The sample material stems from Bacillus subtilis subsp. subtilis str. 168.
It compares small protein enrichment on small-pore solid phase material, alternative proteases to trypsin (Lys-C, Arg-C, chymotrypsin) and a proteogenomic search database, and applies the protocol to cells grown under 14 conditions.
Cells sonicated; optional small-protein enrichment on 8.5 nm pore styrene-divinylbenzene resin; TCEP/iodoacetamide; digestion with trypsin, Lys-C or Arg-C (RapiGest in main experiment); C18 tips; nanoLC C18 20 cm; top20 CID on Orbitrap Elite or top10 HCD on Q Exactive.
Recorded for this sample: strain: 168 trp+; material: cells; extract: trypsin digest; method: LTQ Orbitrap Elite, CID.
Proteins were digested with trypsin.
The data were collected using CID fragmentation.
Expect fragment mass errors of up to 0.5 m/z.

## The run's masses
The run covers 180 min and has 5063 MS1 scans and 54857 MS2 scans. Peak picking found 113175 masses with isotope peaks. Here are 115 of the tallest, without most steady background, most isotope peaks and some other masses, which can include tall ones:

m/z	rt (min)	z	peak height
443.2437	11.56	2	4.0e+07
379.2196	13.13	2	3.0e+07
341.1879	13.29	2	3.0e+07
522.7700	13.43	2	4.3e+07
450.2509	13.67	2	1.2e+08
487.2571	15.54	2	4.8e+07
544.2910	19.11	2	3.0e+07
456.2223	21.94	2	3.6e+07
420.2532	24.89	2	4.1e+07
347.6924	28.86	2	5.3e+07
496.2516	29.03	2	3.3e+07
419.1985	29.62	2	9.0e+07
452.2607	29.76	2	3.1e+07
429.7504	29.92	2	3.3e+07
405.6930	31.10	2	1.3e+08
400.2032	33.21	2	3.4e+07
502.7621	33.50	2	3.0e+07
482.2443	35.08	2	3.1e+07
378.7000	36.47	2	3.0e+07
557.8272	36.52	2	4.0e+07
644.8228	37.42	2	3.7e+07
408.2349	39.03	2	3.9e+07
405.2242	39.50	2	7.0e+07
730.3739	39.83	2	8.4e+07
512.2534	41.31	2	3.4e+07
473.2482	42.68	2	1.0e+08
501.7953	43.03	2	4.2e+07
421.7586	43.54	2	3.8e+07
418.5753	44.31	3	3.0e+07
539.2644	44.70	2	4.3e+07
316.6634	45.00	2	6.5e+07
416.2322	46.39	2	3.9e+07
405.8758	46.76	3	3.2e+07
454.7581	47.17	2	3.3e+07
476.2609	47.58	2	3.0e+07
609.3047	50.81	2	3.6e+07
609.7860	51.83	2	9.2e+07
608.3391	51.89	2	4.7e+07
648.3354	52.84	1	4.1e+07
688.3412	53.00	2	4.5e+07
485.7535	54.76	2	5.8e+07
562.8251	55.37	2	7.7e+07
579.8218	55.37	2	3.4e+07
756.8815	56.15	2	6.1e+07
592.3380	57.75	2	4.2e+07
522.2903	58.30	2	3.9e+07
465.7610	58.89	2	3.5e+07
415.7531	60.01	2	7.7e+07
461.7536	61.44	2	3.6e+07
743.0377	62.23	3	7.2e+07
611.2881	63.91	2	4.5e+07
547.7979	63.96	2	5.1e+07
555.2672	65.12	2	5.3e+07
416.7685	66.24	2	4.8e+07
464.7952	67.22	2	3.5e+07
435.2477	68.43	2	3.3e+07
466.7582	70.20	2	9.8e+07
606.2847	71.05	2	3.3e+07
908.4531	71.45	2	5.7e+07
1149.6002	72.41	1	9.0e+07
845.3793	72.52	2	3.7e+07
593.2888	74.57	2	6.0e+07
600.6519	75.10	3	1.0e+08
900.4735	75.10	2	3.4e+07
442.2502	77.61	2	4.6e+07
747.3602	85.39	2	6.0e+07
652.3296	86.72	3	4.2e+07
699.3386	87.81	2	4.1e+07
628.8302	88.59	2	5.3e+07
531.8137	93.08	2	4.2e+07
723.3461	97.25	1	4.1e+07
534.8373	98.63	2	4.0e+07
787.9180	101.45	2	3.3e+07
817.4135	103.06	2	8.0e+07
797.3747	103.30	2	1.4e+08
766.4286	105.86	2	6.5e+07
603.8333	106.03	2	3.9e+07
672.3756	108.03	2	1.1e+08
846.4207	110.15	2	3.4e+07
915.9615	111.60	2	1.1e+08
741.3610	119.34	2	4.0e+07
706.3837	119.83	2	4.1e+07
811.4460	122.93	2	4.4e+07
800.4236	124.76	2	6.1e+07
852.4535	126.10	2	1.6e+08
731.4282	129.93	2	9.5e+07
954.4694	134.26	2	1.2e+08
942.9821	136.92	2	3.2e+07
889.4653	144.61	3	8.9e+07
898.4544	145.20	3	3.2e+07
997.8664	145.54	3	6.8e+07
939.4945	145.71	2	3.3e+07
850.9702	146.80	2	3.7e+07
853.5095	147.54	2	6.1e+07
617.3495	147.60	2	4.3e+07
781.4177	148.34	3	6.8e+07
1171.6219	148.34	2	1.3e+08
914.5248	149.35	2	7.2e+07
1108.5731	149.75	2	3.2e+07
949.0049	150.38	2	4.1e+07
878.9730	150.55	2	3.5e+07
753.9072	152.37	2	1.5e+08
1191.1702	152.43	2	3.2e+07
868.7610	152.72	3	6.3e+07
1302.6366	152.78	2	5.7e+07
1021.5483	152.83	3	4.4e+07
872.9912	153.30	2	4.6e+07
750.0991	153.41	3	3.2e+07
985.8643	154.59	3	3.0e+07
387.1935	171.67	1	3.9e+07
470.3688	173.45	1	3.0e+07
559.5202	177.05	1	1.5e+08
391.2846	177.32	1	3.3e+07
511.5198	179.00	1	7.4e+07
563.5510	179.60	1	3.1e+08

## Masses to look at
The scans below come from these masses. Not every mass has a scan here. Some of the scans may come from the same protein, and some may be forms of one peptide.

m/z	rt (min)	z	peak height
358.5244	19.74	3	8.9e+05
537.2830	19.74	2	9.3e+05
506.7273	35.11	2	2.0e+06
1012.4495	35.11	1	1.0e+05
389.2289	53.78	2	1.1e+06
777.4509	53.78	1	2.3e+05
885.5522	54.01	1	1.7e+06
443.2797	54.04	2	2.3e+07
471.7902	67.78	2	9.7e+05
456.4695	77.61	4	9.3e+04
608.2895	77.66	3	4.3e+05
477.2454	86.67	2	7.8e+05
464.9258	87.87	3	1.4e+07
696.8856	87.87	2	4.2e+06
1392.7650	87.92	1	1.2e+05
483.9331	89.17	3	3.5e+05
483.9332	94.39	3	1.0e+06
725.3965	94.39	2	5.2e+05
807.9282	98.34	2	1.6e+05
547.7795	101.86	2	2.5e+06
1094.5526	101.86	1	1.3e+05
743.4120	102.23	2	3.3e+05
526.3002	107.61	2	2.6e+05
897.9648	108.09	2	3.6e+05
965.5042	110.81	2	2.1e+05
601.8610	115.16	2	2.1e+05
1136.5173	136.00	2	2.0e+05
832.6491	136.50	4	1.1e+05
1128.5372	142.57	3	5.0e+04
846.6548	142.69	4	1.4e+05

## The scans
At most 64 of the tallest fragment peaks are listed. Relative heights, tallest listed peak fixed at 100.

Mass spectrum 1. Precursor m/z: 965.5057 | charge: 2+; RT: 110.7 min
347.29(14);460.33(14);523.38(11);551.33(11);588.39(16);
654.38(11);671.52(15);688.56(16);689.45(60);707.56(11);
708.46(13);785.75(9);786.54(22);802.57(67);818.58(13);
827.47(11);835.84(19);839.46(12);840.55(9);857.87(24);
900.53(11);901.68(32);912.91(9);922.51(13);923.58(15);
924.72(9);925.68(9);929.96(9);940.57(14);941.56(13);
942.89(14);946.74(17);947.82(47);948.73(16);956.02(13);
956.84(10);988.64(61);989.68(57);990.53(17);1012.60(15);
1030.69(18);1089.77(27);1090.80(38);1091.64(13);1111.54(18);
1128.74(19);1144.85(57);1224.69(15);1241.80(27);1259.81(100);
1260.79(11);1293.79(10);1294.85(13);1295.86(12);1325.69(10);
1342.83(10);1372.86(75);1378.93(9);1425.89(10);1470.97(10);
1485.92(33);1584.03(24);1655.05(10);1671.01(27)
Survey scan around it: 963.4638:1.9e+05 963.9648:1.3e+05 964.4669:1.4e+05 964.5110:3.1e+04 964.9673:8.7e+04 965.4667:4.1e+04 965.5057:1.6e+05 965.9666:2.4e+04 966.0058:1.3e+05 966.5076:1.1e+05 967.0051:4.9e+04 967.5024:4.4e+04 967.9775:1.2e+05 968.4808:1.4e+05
Peptide call: MQGQLLDNEVLTQIAEK - 99%
Identified fragments: 347.29 = y3 | 460.33 = y4 | 588.39 = y5 | 654.38 = b6-NH3 | 671.52 = b6 | 689.45 = y6 | 786.54 = b7 | 802.57 = y7 | 900.53 = b8 | 901.68 = y8 | 1012.60 = b9-NH3 | 1030.69 = y9 | 1128.74 = b10 | 1144.85 = y10 | 1224.69 = b11-NH3 | 1241.80 = b11 | 1259.81 = y11 | 1260.79 = y11 M+1 | 1325.69 = b12-NH3 | 1342.83 = b12 | 1372.86 = y12 | 1470.97 = b13 | 1485.92 = y13 | 1584.03 = b14 | 1655.05 = b15 | 1671.01 = y15

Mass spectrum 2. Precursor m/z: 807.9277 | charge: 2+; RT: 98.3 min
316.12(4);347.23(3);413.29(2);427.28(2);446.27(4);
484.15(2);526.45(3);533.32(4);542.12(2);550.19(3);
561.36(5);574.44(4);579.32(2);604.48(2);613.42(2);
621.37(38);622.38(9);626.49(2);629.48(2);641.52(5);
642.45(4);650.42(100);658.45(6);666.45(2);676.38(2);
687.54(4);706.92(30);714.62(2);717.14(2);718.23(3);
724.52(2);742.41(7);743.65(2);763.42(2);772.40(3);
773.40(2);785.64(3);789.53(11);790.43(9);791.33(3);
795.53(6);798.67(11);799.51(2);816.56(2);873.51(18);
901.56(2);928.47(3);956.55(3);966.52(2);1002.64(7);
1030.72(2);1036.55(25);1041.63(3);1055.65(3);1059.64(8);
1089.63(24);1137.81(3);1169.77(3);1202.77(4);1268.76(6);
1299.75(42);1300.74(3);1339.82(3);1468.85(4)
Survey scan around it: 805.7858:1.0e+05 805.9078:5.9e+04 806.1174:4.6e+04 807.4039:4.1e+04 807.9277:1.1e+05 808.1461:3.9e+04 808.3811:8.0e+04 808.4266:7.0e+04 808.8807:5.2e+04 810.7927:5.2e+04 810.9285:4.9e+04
Peptide call: MALPISEGELQVAEK - 99%
Identified fragments: 316.12 = b3 | 347.23 = y3 | 413.29 = b4 | 446.27 = y4 | 526.45 = b5 | 574.44 = y5 | 613.42 = b6 | 650.42 = y12 2+ | 687.54 = y6 | 706.92 = y13 2+ | 724.52 = b7-H2O | 742.41 = b7 | 816.56 = y7 | 873.51 = y8 | 928.47 = b9 | 1002.64 = y9 | 1041.63 = b10 | 1089.63 = y10 | 1169.77 = b11 | 1202.77 = y11 | 1268.76 = b12 | 1299.75 = y12 | 1300.74 = y12 M+1 | 1339.82 = b13 | 1468.85 = b14

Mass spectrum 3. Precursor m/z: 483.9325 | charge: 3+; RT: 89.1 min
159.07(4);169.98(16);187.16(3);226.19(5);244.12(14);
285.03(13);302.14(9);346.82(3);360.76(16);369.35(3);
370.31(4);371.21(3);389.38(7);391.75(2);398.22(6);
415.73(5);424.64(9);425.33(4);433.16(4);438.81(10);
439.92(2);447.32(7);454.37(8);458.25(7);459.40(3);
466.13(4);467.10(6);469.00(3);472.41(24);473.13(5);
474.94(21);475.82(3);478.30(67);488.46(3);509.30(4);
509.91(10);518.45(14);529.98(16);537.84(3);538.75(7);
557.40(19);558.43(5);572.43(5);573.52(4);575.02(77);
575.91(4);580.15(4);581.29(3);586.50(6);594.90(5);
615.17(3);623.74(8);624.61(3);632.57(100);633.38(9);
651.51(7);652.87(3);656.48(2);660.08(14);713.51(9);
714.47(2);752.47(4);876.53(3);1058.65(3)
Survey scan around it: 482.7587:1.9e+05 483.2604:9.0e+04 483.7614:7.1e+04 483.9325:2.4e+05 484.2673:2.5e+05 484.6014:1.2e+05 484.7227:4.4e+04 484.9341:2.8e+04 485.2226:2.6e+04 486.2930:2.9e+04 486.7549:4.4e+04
Peptide call: WDLQH[Carbamidomethyl]GVVTIPK - 75%
Identified fragments: 226.19 = y2-H2O | 244.12 = y2 | 302.14 = b2 | 447.32 = b7 2+ | 454.37 = y8 2+ | 458.25 = y4 | 459.40 = y4 M+1 | 478.30 = precursor-H2O 3+ | 518.45 = y9 2+ | 557.40 = y5 | 558.43 = y5 M+1 | 575.02 = y10 2+ | 632.57 = y11 2+ | 656.48 = y6 | 713.51 = y7 | 714.47 = y7 M+1

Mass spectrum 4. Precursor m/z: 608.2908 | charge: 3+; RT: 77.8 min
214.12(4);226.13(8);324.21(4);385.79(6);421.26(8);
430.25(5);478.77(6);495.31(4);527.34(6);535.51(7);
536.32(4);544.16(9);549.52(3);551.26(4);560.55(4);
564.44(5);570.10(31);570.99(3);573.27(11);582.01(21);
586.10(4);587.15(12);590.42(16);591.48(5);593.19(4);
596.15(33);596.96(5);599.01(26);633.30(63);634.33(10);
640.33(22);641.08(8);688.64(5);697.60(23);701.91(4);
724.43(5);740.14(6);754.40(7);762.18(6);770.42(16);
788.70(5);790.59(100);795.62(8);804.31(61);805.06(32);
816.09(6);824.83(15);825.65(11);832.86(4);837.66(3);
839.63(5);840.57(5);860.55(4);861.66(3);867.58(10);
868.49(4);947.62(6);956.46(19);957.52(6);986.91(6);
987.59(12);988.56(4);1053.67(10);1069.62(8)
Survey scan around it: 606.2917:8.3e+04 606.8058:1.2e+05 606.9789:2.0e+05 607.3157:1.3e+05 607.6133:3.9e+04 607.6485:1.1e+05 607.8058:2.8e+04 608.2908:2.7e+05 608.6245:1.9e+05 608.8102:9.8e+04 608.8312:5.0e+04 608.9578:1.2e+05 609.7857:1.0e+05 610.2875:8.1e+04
Peptide call: DKGENPLIWHPDMDR - 99%
Identified fragments: 226.13 = b2-H2O | 421.26 = y3 | 430.25 = b4 | 478.77 = y7 2+ | 535.51 = y8 2+ | 544.16 = b5 | 570.10 = y14 3+ | 596.15 = b10 2+ | 633.30 = y5 | 634.33 = y5 M+1 | 640.33 = y10 2+ | 697.60 = y11 2+ | 701.91 = b12 2+ | 754.40 = b7 | 762.18 = y12 2+ | 770.42 = y6 | 790.59 = y13 2+ | 824.83 = b14 2+ | 867.58 = b8 | 868.49 = b8 M+1 | 956.46 = y7 | 957.52 = y7 M+1 | 1053.67 = b9 | 1069.62 = y8

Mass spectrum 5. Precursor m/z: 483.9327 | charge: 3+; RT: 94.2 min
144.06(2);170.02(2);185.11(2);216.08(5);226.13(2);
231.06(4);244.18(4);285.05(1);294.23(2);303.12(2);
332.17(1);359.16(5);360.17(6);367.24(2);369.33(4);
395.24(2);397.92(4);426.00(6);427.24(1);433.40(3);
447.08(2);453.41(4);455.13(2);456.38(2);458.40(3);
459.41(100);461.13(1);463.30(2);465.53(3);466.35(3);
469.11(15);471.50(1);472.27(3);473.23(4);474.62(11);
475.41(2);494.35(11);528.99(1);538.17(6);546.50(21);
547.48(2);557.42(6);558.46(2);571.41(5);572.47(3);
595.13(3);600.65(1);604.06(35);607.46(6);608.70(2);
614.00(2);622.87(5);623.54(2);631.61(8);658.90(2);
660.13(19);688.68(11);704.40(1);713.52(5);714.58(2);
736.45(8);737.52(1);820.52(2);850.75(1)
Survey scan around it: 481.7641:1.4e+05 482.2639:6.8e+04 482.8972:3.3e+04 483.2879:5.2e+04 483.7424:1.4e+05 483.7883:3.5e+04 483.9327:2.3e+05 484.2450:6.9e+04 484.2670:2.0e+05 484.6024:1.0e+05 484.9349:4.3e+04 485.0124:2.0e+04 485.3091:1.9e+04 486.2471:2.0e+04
Peptide call: [Carbamidomethyl]-WDLQHGVVTIPK - 65%; or WD[Carbamidomethyl]LQHGVVTIPK - 5%
Positional isomers that this scan does not fully resolve.
Identified fragments (first sequence): 216.08 = a1 | 359.16 = b2 | 369.33 = b5 2+ | 397.92 = b6 2+ | 426.00 = y8 2+ | 458.40 = y4 | 472.27 = b3 | 546.50 = y10 2+ | 557.42 = y5 | 558.46 = y5 M+1 | 604.06 = y11 2+ or b10 2+ | 713.52 = y7 | 714.58 = y7 M+1

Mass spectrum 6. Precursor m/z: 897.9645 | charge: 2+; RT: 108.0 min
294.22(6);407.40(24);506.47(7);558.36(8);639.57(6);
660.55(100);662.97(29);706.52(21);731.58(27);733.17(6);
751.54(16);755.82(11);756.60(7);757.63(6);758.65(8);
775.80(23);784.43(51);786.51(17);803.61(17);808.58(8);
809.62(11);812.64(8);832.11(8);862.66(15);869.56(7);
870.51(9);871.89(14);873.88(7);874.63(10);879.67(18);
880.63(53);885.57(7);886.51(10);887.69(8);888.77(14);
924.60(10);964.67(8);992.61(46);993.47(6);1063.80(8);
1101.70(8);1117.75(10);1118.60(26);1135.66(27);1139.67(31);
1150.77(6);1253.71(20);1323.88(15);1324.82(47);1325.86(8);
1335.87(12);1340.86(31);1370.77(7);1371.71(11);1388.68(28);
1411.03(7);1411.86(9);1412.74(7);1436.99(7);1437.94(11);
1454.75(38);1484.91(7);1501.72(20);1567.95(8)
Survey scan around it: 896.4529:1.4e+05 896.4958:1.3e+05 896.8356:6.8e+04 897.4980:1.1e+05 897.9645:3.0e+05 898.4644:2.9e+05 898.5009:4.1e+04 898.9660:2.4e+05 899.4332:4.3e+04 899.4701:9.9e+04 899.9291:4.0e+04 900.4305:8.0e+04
Peptide call: NIINSNFTC[Carbamidomethyl]APGVIFK - 99%
Identified fragments: 294.22 = y2 | 407.40 = y3 | 506.47 = y4 | 639.57 = b6-NH3 | 660.55 = y6 | 731.58 = y7 | 784.43 = y14 2+ | 786.51 = b7-NH3 | 803.61 = b7 | 832.11 = y15-H2O 2+ | 874.63 = y8-NH3 | 886.51 = b8-H2O | 992.61 = y9 | 993.47 = y9 M+1 | 1118.60 = b10-NH3 | 1135.66 = b10 | 1139.67 = y10 | 1253.71 = y11 | 1340.86 = y12 | 1370.77 = b13-H2O | 1371.71 = b13-NH3 | 1388.68 = b13 | 1454.75 = y13 | 1484.91 = b14-NH3 | 1501.72 = b14 | 1567.95 = y14

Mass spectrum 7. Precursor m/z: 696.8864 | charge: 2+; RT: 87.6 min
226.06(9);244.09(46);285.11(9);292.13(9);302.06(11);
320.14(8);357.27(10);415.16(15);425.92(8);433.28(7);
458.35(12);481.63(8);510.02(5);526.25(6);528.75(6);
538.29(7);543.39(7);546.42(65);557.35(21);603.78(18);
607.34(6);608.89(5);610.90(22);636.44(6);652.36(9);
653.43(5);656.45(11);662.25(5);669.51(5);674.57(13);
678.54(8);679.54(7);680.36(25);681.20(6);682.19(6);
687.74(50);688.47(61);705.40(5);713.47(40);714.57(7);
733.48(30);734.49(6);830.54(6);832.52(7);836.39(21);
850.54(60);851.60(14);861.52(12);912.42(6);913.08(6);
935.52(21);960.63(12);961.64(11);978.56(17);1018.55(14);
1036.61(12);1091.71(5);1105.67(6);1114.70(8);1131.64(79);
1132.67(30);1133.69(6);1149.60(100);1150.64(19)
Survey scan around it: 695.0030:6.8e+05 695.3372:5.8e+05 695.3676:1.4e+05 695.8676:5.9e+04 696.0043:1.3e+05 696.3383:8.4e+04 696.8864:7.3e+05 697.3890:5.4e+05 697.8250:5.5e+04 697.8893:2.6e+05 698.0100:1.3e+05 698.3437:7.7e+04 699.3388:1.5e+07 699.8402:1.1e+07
Peptide call: WDLQHGVVTIPK - 99%
Identified fragments: 226.06 = y2-H2O | 244.09 = y2 | 285.11 = b2-NH3 | 302.06 = b2 | 357.27 = y3 | 415.16 = b3 | 425.92 = y8 2+ | 458.35 = y4 | 526.25 = b4-NH3 | 543.39 = b4 | 546.42 = y10 2+ | 557.35 = y5 | 603.78 = y11 2+ | 652.36 = a5 | 656.45 = y6 | 662.25 = b5-H2O | 680.36 = b5 | 681.20 = b5 M+1 | 687.74 = precursor-H2O 2+ | 713.47 = y7 | 714.57 = y7 M+1 | 832.52 = y8-H2O | 836.39 = b7 | 850.54 = y8 | 851.60 = y8 M+1 | 935.52 = b8 | 960.63 = y9-H2O | 978.56 = y9 | 1018.55 = b9-H2O | 1036.61 = b9 | 1091.71 = y10 | 1131.64 = b10-H2O | 1132.67 = b10-H2O M+1 | 1149.60 = b10 | 1150.64 = b10 M+1

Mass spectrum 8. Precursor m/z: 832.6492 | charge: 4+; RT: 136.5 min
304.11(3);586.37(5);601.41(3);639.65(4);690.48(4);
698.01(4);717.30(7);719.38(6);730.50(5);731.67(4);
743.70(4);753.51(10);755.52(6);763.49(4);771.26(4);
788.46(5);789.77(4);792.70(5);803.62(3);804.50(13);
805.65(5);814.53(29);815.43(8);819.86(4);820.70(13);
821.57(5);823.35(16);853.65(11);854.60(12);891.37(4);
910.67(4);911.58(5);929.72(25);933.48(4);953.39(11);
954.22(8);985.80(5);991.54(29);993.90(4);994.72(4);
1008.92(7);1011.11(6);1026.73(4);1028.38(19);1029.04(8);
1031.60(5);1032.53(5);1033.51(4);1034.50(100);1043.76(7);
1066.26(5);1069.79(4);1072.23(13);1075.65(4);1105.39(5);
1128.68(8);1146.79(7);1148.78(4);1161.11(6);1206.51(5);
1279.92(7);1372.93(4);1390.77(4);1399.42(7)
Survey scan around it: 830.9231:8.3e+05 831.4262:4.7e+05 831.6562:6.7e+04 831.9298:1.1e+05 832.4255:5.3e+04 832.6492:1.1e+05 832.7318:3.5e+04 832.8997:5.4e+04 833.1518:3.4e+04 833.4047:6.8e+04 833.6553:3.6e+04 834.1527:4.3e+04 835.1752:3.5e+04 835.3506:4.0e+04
Peptide call: IIENADIFDFELSQEDMDKIDALNKDER with an M+1 precursor - 55%; or IIENADIFDFELSQEDMDKIDALN[Deamidated]KDER - 15%; or IIENADIFDFELSQ[Deamidated]EDMDKIDALNKDER - 15%
Identified fragments (first sequence): 304.11 = y2 | 804.50 = y20 3+ | 853.65 = y21 3+ | 910.67 = y15 2+ | 929.72 = y23 3+ | 953.39 = y24 3+ | 991.54 = y25 3+ | 1028.38 = y26-H2O 3+ | 1031.60 = b9 | 1034.50 = y26 3+ | 1072.23 = y27 3+ | 1148.78 = y19 2+ | 1390.77 = b24 2+

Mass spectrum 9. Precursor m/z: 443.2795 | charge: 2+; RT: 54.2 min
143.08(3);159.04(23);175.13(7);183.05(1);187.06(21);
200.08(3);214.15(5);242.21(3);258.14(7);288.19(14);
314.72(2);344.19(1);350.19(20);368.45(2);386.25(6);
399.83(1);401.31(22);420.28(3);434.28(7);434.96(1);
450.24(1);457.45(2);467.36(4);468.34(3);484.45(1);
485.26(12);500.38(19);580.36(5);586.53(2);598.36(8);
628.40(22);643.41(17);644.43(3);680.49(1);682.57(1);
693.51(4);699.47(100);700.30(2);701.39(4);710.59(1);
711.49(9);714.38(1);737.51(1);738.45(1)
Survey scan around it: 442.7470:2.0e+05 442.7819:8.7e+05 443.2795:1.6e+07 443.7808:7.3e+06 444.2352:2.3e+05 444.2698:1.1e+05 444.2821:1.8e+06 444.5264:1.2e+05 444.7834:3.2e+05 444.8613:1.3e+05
Peptide call: SVAQVILR - 99%
Identified fragments: 159.04 = a2 | 175.13 = y1 | 187.06 = b2 | 258.14 = b3 | 288.19 = y2 | 314.72 = y5 2+ | 350.19 = y6 2+ | 386.25 = b4 | 401.31 = y3 | 434.28 = precursor-H2O 2+ | 467.36 = b5-H2O | 485.26 = b5 | 500.38 = y4 | 580.36 = b6-H2O | 598.36 = b6 | 628.40 = y5 | 693.51 = b7-H2O | 699.47 = y6 | 700.30 = y6 M+1 | 711.49 = b7

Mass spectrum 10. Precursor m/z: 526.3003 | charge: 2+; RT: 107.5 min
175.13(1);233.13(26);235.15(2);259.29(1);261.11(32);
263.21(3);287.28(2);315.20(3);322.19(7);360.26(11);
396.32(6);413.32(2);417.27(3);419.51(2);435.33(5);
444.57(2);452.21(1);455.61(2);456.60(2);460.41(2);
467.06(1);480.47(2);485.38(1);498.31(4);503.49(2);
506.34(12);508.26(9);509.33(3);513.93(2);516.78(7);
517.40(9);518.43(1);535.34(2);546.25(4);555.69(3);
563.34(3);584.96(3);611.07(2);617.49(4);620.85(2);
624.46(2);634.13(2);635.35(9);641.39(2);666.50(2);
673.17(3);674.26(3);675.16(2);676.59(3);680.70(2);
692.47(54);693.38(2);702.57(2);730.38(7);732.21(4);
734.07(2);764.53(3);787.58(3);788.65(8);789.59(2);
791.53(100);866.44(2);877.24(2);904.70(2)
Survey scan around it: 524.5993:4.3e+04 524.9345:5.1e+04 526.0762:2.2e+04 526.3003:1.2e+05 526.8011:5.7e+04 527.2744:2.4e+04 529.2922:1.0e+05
Peptide call: FLVGEALFR - 99%
Identified fragments: 233.13 = a2 | 261.11 = b2 | 322.19 = y2 | 360.26 = b3 | 396.32 = y7 2+ | 435.33 = y3 | 506.34 = y4 | 517.40 = precursor-H2O 2+ | 546.25 = b5 | 635.35 = y5 | 692.47 = y6 | 693.38 = y6 M+1 | 730.38 = b7 | 791.53 = y7 | 904.70 = y8

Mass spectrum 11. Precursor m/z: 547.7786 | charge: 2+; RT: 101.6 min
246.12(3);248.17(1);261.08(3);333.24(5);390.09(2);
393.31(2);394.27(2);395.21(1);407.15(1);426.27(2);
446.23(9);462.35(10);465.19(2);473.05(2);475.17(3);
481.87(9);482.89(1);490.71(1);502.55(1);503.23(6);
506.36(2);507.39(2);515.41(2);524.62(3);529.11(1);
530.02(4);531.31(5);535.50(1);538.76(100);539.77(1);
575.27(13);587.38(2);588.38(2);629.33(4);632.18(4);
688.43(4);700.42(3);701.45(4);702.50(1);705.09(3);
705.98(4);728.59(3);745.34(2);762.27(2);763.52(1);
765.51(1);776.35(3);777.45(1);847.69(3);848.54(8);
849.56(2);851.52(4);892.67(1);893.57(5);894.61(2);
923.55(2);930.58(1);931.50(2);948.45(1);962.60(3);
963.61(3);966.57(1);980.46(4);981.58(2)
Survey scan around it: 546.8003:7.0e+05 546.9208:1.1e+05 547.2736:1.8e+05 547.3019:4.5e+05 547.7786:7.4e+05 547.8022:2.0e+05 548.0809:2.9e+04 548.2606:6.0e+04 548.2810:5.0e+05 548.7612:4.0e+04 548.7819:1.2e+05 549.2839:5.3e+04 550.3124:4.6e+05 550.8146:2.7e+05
Peptide call: QDYLELWK - 98%
Identified fragments: 333.24 = y2 | 446.23 = y3 | 503.23 = b4-NH3 | 538.76 = precursor-H2O 2+ | 575.27 = y4 | 632.18 = b5-NH3 | 688.43 = y5 | 745.34 = b6-NH3 | 762.27 = b6 | 851.52 = y6

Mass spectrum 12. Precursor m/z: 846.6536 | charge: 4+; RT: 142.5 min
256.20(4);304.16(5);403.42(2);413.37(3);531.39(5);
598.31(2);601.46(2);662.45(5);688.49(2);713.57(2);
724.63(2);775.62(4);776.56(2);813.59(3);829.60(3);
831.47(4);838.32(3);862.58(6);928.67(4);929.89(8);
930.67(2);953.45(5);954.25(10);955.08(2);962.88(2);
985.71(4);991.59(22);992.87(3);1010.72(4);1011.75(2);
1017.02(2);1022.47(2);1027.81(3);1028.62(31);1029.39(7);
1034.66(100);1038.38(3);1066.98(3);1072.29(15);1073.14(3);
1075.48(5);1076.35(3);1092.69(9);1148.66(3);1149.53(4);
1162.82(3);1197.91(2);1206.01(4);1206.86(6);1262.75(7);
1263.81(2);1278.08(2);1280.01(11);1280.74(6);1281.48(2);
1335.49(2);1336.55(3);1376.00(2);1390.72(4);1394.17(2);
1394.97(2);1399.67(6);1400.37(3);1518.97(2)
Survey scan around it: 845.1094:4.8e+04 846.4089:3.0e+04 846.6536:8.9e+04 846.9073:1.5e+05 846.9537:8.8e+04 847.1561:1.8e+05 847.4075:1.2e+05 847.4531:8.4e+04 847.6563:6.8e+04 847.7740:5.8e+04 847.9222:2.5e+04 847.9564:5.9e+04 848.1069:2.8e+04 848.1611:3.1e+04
Peptide call: [Carbamidomethyl]-IIENADIFDFELSQEDMDKIDALNKDER - 75%; or IIE[Carbamidomethyl]NADIFDFELSQEDMDKIDALNKDER - 5%
Positional isomers that this scan does not fully resolve.
Identified fragments (first sequence): 256.20 = a2 | 304.16 = y2 | 413.37 = b3 | 598.31 = b5 | 954.25 = y16 2+ | 991.59 = y25 3+ | 1010.72 = y17 2+ | 1028.62 = y26-H2O 3+ or y26-NH3 3+ | 1034.66 = b17 2+ | 1072.29 = y27 3+ | 1148.66 = y19 2+ | 1206.01 = y20 2+ | 1280.01 = y21 2+

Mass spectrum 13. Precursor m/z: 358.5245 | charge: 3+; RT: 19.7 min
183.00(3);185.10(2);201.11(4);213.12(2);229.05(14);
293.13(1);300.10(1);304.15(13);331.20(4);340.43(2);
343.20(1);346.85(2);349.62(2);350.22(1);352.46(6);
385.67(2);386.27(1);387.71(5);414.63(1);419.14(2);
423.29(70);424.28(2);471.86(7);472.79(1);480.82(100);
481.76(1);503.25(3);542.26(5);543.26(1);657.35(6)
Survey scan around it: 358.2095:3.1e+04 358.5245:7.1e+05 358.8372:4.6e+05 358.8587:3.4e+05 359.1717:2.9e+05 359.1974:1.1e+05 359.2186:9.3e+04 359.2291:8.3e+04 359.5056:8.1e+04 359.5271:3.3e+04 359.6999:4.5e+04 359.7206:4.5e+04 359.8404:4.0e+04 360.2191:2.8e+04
Peptide call: IDALNKDER - 99%
Identified fragments: 201.11 = a2 | 229.05 = b2 | 304.15 = y2 | 331.20 = y5 2+ | 387.71 = y6 2+ | 423.29 = y7 2+ | 471.86 = y8-H2O 2+ | 480.82 = y8 2+

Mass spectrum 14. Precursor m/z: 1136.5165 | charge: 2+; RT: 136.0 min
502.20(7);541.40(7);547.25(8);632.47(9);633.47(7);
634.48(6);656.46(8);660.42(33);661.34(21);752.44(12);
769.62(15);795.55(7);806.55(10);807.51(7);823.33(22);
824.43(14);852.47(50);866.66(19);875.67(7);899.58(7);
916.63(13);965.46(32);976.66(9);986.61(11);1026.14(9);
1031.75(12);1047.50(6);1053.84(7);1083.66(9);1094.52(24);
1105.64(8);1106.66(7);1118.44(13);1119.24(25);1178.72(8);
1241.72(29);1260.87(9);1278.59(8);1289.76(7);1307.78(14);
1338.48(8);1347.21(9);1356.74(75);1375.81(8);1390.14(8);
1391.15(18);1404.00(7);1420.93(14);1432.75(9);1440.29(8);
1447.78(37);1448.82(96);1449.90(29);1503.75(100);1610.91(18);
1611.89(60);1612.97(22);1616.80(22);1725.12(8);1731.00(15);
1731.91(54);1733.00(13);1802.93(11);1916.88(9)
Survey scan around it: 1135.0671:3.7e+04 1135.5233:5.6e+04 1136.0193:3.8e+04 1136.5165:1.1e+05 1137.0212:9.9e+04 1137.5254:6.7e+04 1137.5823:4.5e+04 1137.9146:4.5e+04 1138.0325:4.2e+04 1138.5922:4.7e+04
Peptide call: IIENADIFDFELSQEDMDK - 99%
Identified fragments: 541.40 = b5 | 656.46 = b6 | 752.44 = b7-NH3 or y12 2+ | 769.62 = b7 | 852.47 = y7 | 866.66 = y14 2+ | 899.58 = b8-NH3 | 916.63 = b8 | 965.46 = y8 | 1031.75 = b9 | 1094.52 = y9 | 1178.72 = b10 | 1241.72 = y10 | 1289.76 = b11-H2O | 1307.78 = b11 | 1356.74 = y11 | 1404.00 = b12-NH3 | 1420.93 = b12 | 1503.75 = y12 | 1616.80 = y13 | 1731.91 = y14 | 1733.00 = y14 M+1 | 1802.93 = y15 | 1916.88 = y16

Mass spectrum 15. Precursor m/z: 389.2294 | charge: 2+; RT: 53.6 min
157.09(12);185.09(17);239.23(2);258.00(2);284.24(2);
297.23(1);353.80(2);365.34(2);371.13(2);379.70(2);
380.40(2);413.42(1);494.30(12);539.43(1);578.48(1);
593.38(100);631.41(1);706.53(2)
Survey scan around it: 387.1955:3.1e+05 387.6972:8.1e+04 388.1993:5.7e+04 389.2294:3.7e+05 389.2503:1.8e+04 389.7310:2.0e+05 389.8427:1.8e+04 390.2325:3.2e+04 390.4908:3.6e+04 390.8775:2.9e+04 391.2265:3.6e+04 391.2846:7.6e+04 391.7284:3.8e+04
Peptide call: ALVEFAK - 99%
Identified fragments: 157.09 = a2 | 185.09 = b2 | 284.24 = b3 | 365.34 = y3 | 494.30 = y4 | 593.38 = y5 | 631.41 = b6

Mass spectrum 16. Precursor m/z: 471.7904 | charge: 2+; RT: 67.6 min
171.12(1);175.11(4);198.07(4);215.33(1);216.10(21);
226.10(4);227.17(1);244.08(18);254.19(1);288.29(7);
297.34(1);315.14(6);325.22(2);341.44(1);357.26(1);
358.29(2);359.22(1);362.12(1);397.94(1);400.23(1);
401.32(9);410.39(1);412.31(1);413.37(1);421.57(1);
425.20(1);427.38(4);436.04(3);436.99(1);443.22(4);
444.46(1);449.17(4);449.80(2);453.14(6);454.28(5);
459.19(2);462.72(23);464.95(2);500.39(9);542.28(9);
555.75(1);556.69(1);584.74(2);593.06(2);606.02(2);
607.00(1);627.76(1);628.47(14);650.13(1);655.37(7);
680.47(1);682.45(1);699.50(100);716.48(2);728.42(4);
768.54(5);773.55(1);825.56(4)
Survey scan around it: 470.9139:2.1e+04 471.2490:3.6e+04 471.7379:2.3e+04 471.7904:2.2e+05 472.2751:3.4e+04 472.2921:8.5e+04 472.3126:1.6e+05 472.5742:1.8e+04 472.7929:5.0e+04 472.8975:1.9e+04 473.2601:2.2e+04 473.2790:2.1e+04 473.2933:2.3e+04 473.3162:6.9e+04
Against scan 9, the neutral mass is about 57.02 Da heavier. Shared peaks include that scan's y1, y2, y3, y4, y5 and y6. Shifted by that mass: scan 9's b2 to 244.08, b3 to 315.14, b4 to 443.22, b5 to 542.28, b6 to 655.37.
Peptide call: [Carbamidomethyl]-SVAQVILR - 80%
Identified fragments: 175.11 = y1 | 216.10 = a2 | 226.10 = b2-H2O | 244.08 = b2 | 288.29 = y2 | 315.14 = b3 | 401.32 = y3 | 443.22 = b4 | 462.72 = precursor-H2O 2+ | 500.39 = y4 | 542.28 = b5 | 628.47 = y5 | 655.37 = b6 | 699.50 = y6 | 768.54 = b7

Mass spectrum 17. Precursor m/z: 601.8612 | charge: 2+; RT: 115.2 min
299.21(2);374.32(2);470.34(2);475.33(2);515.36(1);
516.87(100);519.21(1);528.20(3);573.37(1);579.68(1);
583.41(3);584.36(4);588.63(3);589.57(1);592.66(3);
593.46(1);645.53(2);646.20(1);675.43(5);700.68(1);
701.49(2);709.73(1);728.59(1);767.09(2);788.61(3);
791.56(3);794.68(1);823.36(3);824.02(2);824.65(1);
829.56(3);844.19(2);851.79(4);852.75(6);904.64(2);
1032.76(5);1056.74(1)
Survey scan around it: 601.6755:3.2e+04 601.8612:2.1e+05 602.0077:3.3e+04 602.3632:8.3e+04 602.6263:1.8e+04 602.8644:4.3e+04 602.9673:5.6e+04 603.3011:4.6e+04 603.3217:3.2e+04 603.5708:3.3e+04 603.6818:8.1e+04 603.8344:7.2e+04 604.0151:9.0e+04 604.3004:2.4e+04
Peptide call: GIPFISITNLK - 99%
Identified fragments: 374.32 = y3 | 475.33 = y4 | 516.87 = y9 2+ | 675.43 = y6 | 788.61 = y7 | 829.56 = b8 | 1032.76 = y9

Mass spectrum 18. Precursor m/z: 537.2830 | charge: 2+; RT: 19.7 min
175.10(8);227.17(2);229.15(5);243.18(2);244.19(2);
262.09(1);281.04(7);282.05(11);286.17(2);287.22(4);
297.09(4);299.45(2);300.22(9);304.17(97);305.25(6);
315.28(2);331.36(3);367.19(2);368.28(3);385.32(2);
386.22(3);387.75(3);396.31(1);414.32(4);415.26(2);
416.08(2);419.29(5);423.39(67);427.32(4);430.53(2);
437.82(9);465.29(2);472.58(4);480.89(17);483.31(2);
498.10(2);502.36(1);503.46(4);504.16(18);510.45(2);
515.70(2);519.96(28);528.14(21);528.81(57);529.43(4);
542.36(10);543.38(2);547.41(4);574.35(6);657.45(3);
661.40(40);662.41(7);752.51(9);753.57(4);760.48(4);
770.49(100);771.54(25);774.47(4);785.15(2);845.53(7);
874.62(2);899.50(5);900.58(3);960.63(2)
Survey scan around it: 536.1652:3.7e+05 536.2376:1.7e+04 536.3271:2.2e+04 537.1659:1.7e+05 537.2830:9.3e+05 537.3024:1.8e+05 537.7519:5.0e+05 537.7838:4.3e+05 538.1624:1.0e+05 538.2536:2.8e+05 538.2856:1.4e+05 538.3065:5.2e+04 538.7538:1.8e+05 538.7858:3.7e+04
Same neutral mass as scan 13, in a different charge state and at about the same time. Recurring here: scan 13's b2, y2, y5 2+, y6 2+, y7 2+ and y8 2+.
Peptide call: IDALNKDER - 99%
Identified fragments: 175.10 = y1 | 229.15 = b2 | 286.17 = y2-H2O | 287.22 = y2-NH3 | 300.22 = b3 | 304.17 = y2 | 331.36 = y5 2+ | 385.32 = a4 | 387.75 = y6 2+ | 419.29 = y3 | 423.39 = y7 2+ | 480.89 = y8 2+ | 528.14 = precursor-H2O 2+ | 547.41 = y4 | 661.40 = y5 | 662.41 = y5 M+1 | 752.51 = b7-H2O | 770.49 = b7 | 771.54 = b7 M+1 | 774.47 = y6 | 845.53 = y7 | 899.50 = b8 | 900.58 = b8 M+1

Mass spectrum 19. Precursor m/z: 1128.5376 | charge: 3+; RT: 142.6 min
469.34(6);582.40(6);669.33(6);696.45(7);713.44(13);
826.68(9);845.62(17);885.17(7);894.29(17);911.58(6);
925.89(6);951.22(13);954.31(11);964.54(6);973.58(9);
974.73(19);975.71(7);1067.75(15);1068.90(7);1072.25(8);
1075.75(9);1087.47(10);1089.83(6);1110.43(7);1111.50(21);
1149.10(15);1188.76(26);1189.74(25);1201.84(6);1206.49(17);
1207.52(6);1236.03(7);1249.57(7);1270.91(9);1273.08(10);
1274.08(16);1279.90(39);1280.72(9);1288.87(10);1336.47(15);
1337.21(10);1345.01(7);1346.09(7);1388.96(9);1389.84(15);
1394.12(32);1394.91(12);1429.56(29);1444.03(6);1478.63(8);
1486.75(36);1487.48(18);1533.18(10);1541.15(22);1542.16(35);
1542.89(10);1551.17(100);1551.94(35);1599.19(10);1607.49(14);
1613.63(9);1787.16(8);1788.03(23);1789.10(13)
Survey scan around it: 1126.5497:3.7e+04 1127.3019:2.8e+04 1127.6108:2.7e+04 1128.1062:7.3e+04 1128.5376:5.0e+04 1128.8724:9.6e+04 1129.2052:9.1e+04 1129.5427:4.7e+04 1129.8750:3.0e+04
Peptide call: [Carbamidomethyl]-IIENADIFDFELSQEDMDKIDALNKDER - 30%
Identified fragments: 696.45 = b6-NH3 | 713.44 = b6 | 826.68 = b7 | 845.62 = y7 | 911.58 = b15 2+ | 954.31 = y16 2+ | 973.58 = b8 | 1201.84 = y10 | 1206.49 = y20 2+ | 1279.90 = y21 2+ | 1336.47 = y22 2+ | 1394.12 = y23 2+ | 1429.56 = y24 2+ or y12-H2O | 1541.15 = b26 2+ | 1542.16 = y26-H2O 2+ or y26-NH3 2+ | 1551.17 = y26 2+ | 1607.49 = y27 2+

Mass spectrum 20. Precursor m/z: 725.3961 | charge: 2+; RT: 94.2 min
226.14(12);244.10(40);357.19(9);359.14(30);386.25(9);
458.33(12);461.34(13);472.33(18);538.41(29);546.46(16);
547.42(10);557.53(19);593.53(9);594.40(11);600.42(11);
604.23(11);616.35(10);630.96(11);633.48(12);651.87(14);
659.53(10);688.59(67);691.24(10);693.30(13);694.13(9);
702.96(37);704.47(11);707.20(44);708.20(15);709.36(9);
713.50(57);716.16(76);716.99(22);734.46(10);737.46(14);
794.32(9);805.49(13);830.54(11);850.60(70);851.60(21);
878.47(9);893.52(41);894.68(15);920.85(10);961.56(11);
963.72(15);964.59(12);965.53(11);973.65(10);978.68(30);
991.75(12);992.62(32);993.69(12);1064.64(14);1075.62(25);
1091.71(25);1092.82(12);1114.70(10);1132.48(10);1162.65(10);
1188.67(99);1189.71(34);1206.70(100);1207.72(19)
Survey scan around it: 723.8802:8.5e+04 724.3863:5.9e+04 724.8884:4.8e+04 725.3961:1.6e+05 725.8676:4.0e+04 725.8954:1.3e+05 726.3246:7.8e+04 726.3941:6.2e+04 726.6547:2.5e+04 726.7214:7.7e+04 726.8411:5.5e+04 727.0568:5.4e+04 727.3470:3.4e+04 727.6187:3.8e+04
Compared with scan 7, this peptide measures about 57.02 Da heavier. The peaks in common include scan 7's y4, y5, y7, y8, y9, y10 and y10 2+. Moved by the same mass: scan 7's b2 to 359.14, b3 to 472.33, b4 to 600.42, b5 to 737.46, b7 to 893.52.
Peptide call: [Carbamidomethyl]-WDLQHGVVTIPK - 65%; or WD[Carbamidomethyl]LQHGVVTIPK - 10%
Positional isomers that this scan does not fully resolve.
Identified fragments (first sequence): 226.14 = y2-H2O | 244.10 = b1 or y2 | 357.19 = y3 or y7 2+ | 359.14 = b2 | 458.33 = y4 | 472.33 = b3 | 546.46 = y10 2+ | 557.53 = y5 | 600.42 = b4 | 713.50 = y7 | 716.16 = precursor-H2O 2+ | 737.46 = b5 | 794.32 = b6 | 850.60 = y8 | 851.60 = y8 M+1 | 893.52 = b7 | 894.68 = b7 M+1 | 978.68 = y9 | 992.62 = b8 | 993.69 = b8 M+1 | 1075.62 = b9-H2O | 1091.71 = y10 | 1092.82 = y10 M+1 | 1188.67 = b10-H2O | 1189.71 = b10-H2O M+1 | 1206.70 = y11 or b10

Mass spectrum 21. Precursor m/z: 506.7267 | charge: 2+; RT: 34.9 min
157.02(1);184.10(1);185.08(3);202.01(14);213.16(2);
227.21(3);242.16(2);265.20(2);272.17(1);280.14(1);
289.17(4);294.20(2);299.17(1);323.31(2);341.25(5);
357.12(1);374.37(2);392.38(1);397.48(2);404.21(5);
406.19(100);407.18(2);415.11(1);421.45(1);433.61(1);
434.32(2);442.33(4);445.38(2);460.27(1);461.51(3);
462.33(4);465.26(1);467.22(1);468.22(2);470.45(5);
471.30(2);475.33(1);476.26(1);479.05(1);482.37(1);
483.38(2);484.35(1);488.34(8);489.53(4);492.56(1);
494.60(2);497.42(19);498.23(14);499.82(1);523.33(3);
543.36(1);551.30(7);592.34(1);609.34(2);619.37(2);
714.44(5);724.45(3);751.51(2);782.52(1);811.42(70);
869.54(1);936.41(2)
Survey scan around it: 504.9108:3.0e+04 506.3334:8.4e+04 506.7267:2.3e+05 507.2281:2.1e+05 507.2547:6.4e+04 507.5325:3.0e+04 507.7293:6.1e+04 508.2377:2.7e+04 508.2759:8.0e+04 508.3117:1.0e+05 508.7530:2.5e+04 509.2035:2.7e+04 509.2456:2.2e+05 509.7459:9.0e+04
Peptide call: SNPYFDNR - 99%
Identified fragments: 185.08 = b2-NH3 | 202.01 = b2 | 289.17 = y2 | 404.21 = y3 | 406.19 = y6 2+ | 462.33 = b4 | 497.42 = precursor-H2O 2+ | 551.30 = y4 | 714.44 = y5 | 724.45 = b6 | 811.42 = y6

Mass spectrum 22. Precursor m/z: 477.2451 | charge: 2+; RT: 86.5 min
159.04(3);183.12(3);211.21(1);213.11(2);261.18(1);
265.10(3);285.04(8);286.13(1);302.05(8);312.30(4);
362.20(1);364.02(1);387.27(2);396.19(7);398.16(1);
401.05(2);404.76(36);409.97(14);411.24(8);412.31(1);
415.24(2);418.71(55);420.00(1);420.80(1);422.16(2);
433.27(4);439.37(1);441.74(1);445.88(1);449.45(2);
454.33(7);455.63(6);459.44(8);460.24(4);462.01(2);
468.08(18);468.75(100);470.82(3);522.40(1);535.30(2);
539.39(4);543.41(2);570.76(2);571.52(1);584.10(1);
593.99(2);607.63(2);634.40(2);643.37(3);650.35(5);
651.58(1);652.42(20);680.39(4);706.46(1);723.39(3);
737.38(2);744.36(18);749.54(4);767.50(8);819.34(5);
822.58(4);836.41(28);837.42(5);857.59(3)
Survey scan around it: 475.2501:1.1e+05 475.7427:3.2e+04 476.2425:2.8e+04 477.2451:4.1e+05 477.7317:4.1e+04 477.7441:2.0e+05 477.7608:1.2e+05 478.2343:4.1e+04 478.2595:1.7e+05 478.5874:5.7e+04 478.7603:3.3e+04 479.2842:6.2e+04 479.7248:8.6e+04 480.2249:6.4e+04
Against scan 7, the neutral mass is about 439.28 Da lighter. Recurring here: that scan's b2, b3, b5 and b7. Shifted by that mass: that scan's y8 to 411.24 (y4 here), y9 to 539.39 (y5 here), y10 to 652.42 (y6 here).
Peptide call: WDLQHGVV - 99%
Identified fragments: 285.04 = b2-NH3 | 302.05 = b2 | 387.27 = a3 | 409.97 = b7-H2O 2+ | 411.24 = y4 | 412.31 = y4 M+1 | 415.24 = b3 | 418.71 = b7 2+ | 468.08 = precursor-H2O 2+ | 539.39 = y5 | 652.42 = y6 | 680.39 = b5 | 767.50 = y7 | 819.34 = b7-NH3 | 836.41 = b7 | 837.42 = b7 M+1

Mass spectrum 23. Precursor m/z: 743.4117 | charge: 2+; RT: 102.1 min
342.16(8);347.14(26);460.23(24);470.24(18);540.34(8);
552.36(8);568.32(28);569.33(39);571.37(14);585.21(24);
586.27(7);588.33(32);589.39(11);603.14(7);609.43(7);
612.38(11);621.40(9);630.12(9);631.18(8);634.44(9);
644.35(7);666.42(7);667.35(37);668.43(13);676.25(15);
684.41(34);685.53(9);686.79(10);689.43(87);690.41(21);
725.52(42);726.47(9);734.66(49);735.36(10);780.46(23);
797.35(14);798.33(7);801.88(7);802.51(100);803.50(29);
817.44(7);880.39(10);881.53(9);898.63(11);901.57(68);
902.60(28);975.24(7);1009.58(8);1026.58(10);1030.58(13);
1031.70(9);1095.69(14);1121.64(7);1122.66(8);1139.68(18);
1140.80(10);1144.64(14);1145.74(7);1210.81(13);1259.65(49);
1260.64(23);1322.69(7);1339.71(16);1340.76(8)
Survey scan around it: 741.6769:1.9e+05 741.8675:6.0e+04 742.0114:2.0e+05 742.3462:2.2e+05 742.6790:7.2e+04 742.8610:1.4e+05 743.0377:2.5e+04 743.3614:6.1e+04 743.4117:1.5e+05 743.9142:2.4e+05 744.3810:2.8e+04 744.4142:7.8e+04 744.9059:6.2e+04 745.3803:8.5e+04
Relative to scan 1, the neutral mass is about 444.19 Da lighter. Recurring here: scan 1's y4, y5, y6, y7, y8, y9, y10 and y11. Moved by the same mass: that scan's b7 to 342.16 (b3 here), b10 to 684.41 (b6 here), b11 to 797.35 (b7 here), b12 to 898.63 (b8 here), b13 to 1026.58 (b9 here).
Peptide call: LLDNEVLTQIAEK - 99%
Identified fragments: 342.16 = b3 | 347.14 = y3 | 460.23 = y4 | 568.32 = b5-NH3 | 571.37 = y5-NH3 | 585.21 = b5 | 586.27 = b5 M+1 | 588.33 = y5 | 589.39 = y5 M+1 | 666.42 = b6-H2O | 667.35 = b6-NH3 | 668.43 = b6-NH3 M+1 | 684.41 = b6 | 685.53 = b6 M+1 | 686.79 = y12 2+ | 689.43 = y6 | 690.41 = y6 M+1 | 734.66 = precursor-H2O 2+ | 780.46 = b7-NH3 | 797.35 = b7 | 798.33 = b7 M+1 | 802.51 = y7 | 803.50 = y7 M+1 | 880.39 = b8-H2O | 898.63 = b8 | 901.57 = y8 | 902.60 = y8 M+1 | 1009.58 = b9-NH3 | 1026.58 = b9 | 1030.58 = y9 | 1031.70 = y9 M+1 | 1121.64 = b10-H2O | 1122.66 = b10-NH3 | 1139.68 = b10 | 1140.80 = b10 M+1 | 1144.64 = y10 | 1145.74 = y10 M+1 | 1210.81 = b11 | 1259.65 = y11 | 1260.64 = y11 M+1 | 1322.69 = b12-NH3 | 1339.71 = b12 | 1340.76 = b12 M+1

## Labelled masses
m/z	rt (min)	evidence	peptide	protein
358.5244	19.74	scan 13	IDALNKDER	yvgN
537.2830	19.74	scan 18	IDALNKDER	yvgN
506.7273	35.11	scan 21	SNPYFDNR	ylbP
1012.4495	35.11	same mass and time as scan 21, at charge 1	SNPYFDNR	ylbP
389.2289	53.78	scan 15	ALVEFAK	ylbP
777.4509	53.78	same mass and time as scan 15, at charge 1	ALVEFAK	ylbP
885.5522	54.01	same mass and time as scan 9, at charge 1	SVAQVILR	yvgN
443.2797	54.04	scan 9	SVAQVILR	yvgN
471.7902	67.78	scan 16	[Carbamidomethyl]-SVAQVILR (uncertain)	yvgN, if the peptide is right
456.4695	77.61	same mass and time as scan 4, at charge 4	DKGENPLIWHPDMDR	ylbP
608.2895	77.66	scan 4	DKGENPLIWHPDMDR	ylbP
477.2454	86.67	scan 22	WDLQHGVV	yvgN
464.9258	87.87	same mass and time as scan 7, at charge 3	WDLQHGVVTIPK	yvgN
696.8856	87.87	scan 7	WDLQHGVVTIPK	yvgN
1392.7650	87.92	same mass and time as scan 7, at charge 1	WDLQHGVVTIPK	yvgN
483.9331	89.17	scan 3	WDLQH[Carbamidomethyl]GVVTIPK (uncertain)	yvgN, if the peptide is right
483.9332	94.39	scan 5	[Carbamidomethyl]-WDLQHGVVTIPK (uncertain)	yvgN, if the peptide is right
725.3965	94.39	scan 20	[Carbamidomethyl]-WDLQHGVVTIPK (uncertain)	yvgN, if the peptide is right
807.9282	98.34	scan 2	MALPISEGELQVAEK	yqcF
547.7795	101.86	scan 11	QDYLELWK	ylbP
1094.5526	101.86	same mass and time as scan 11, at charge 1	QDYLELWK	ylbP
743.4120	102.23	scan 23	LLDNEVLTQIAEK	yvgN
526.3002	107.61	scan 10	FLVGEALFR	glvR
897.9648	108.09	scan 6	NIINSNFTC[Carbamidomethyl]APGVIFK	yqcF
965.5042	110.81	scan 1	MQGQLLDNEVLTQIAEK	yvgN
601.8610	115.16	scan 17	GIPFISITNLK	glvR
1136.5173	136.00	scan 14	IIENADIFDFELSQEDMDK	yvgN
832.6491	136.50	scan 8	IIENADIFDFELSQEDMDKIDALNKDER with an M+1 precursor (modification uncertain)	yvgN
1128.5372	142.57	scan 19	[Carbamidomethyl]-IIENADIFDFELSQEDMDKIDALNKDER (only a guess)	yvgN, if the peptide is right
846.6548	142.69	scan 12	[Carbamidomethyl]-IIENADIFDFELSQEDMDKIDALNKDER (uncertain)	yvgN, if the peptide is right

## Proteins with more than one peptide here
- Scans 1, 7, 8, 9, 13, 14, 18, 22 and 23: 8 peptides of Glyoxal reductase (yvgN, O32210). These scans cover residues 193-209, 213-232 and 239-266 of its 276 residues. Scans 3, 5, 12, 16, 19 and 20 may belong here too.
- Scans 2 and 6: 2 peptides of Immunity protein YqcF (yqcF, P45941). These scans cover residues 96-111 and 152-166 of its 192 residues.
- Scans 4, 11, 15 and 21: 4 peptides of Uncharacterized N-acetyltransferase YlbP (ylbP, O34468). These scans cover residues 69-84, 99-105 and 138-152 of its 160 residues.
- Scans 10 and 17: 2 peptides of HTH-type transcriptional regulator GlvR (glvR, P54717). These scans cover residues 188-198 and 232-240 of its 254 residues.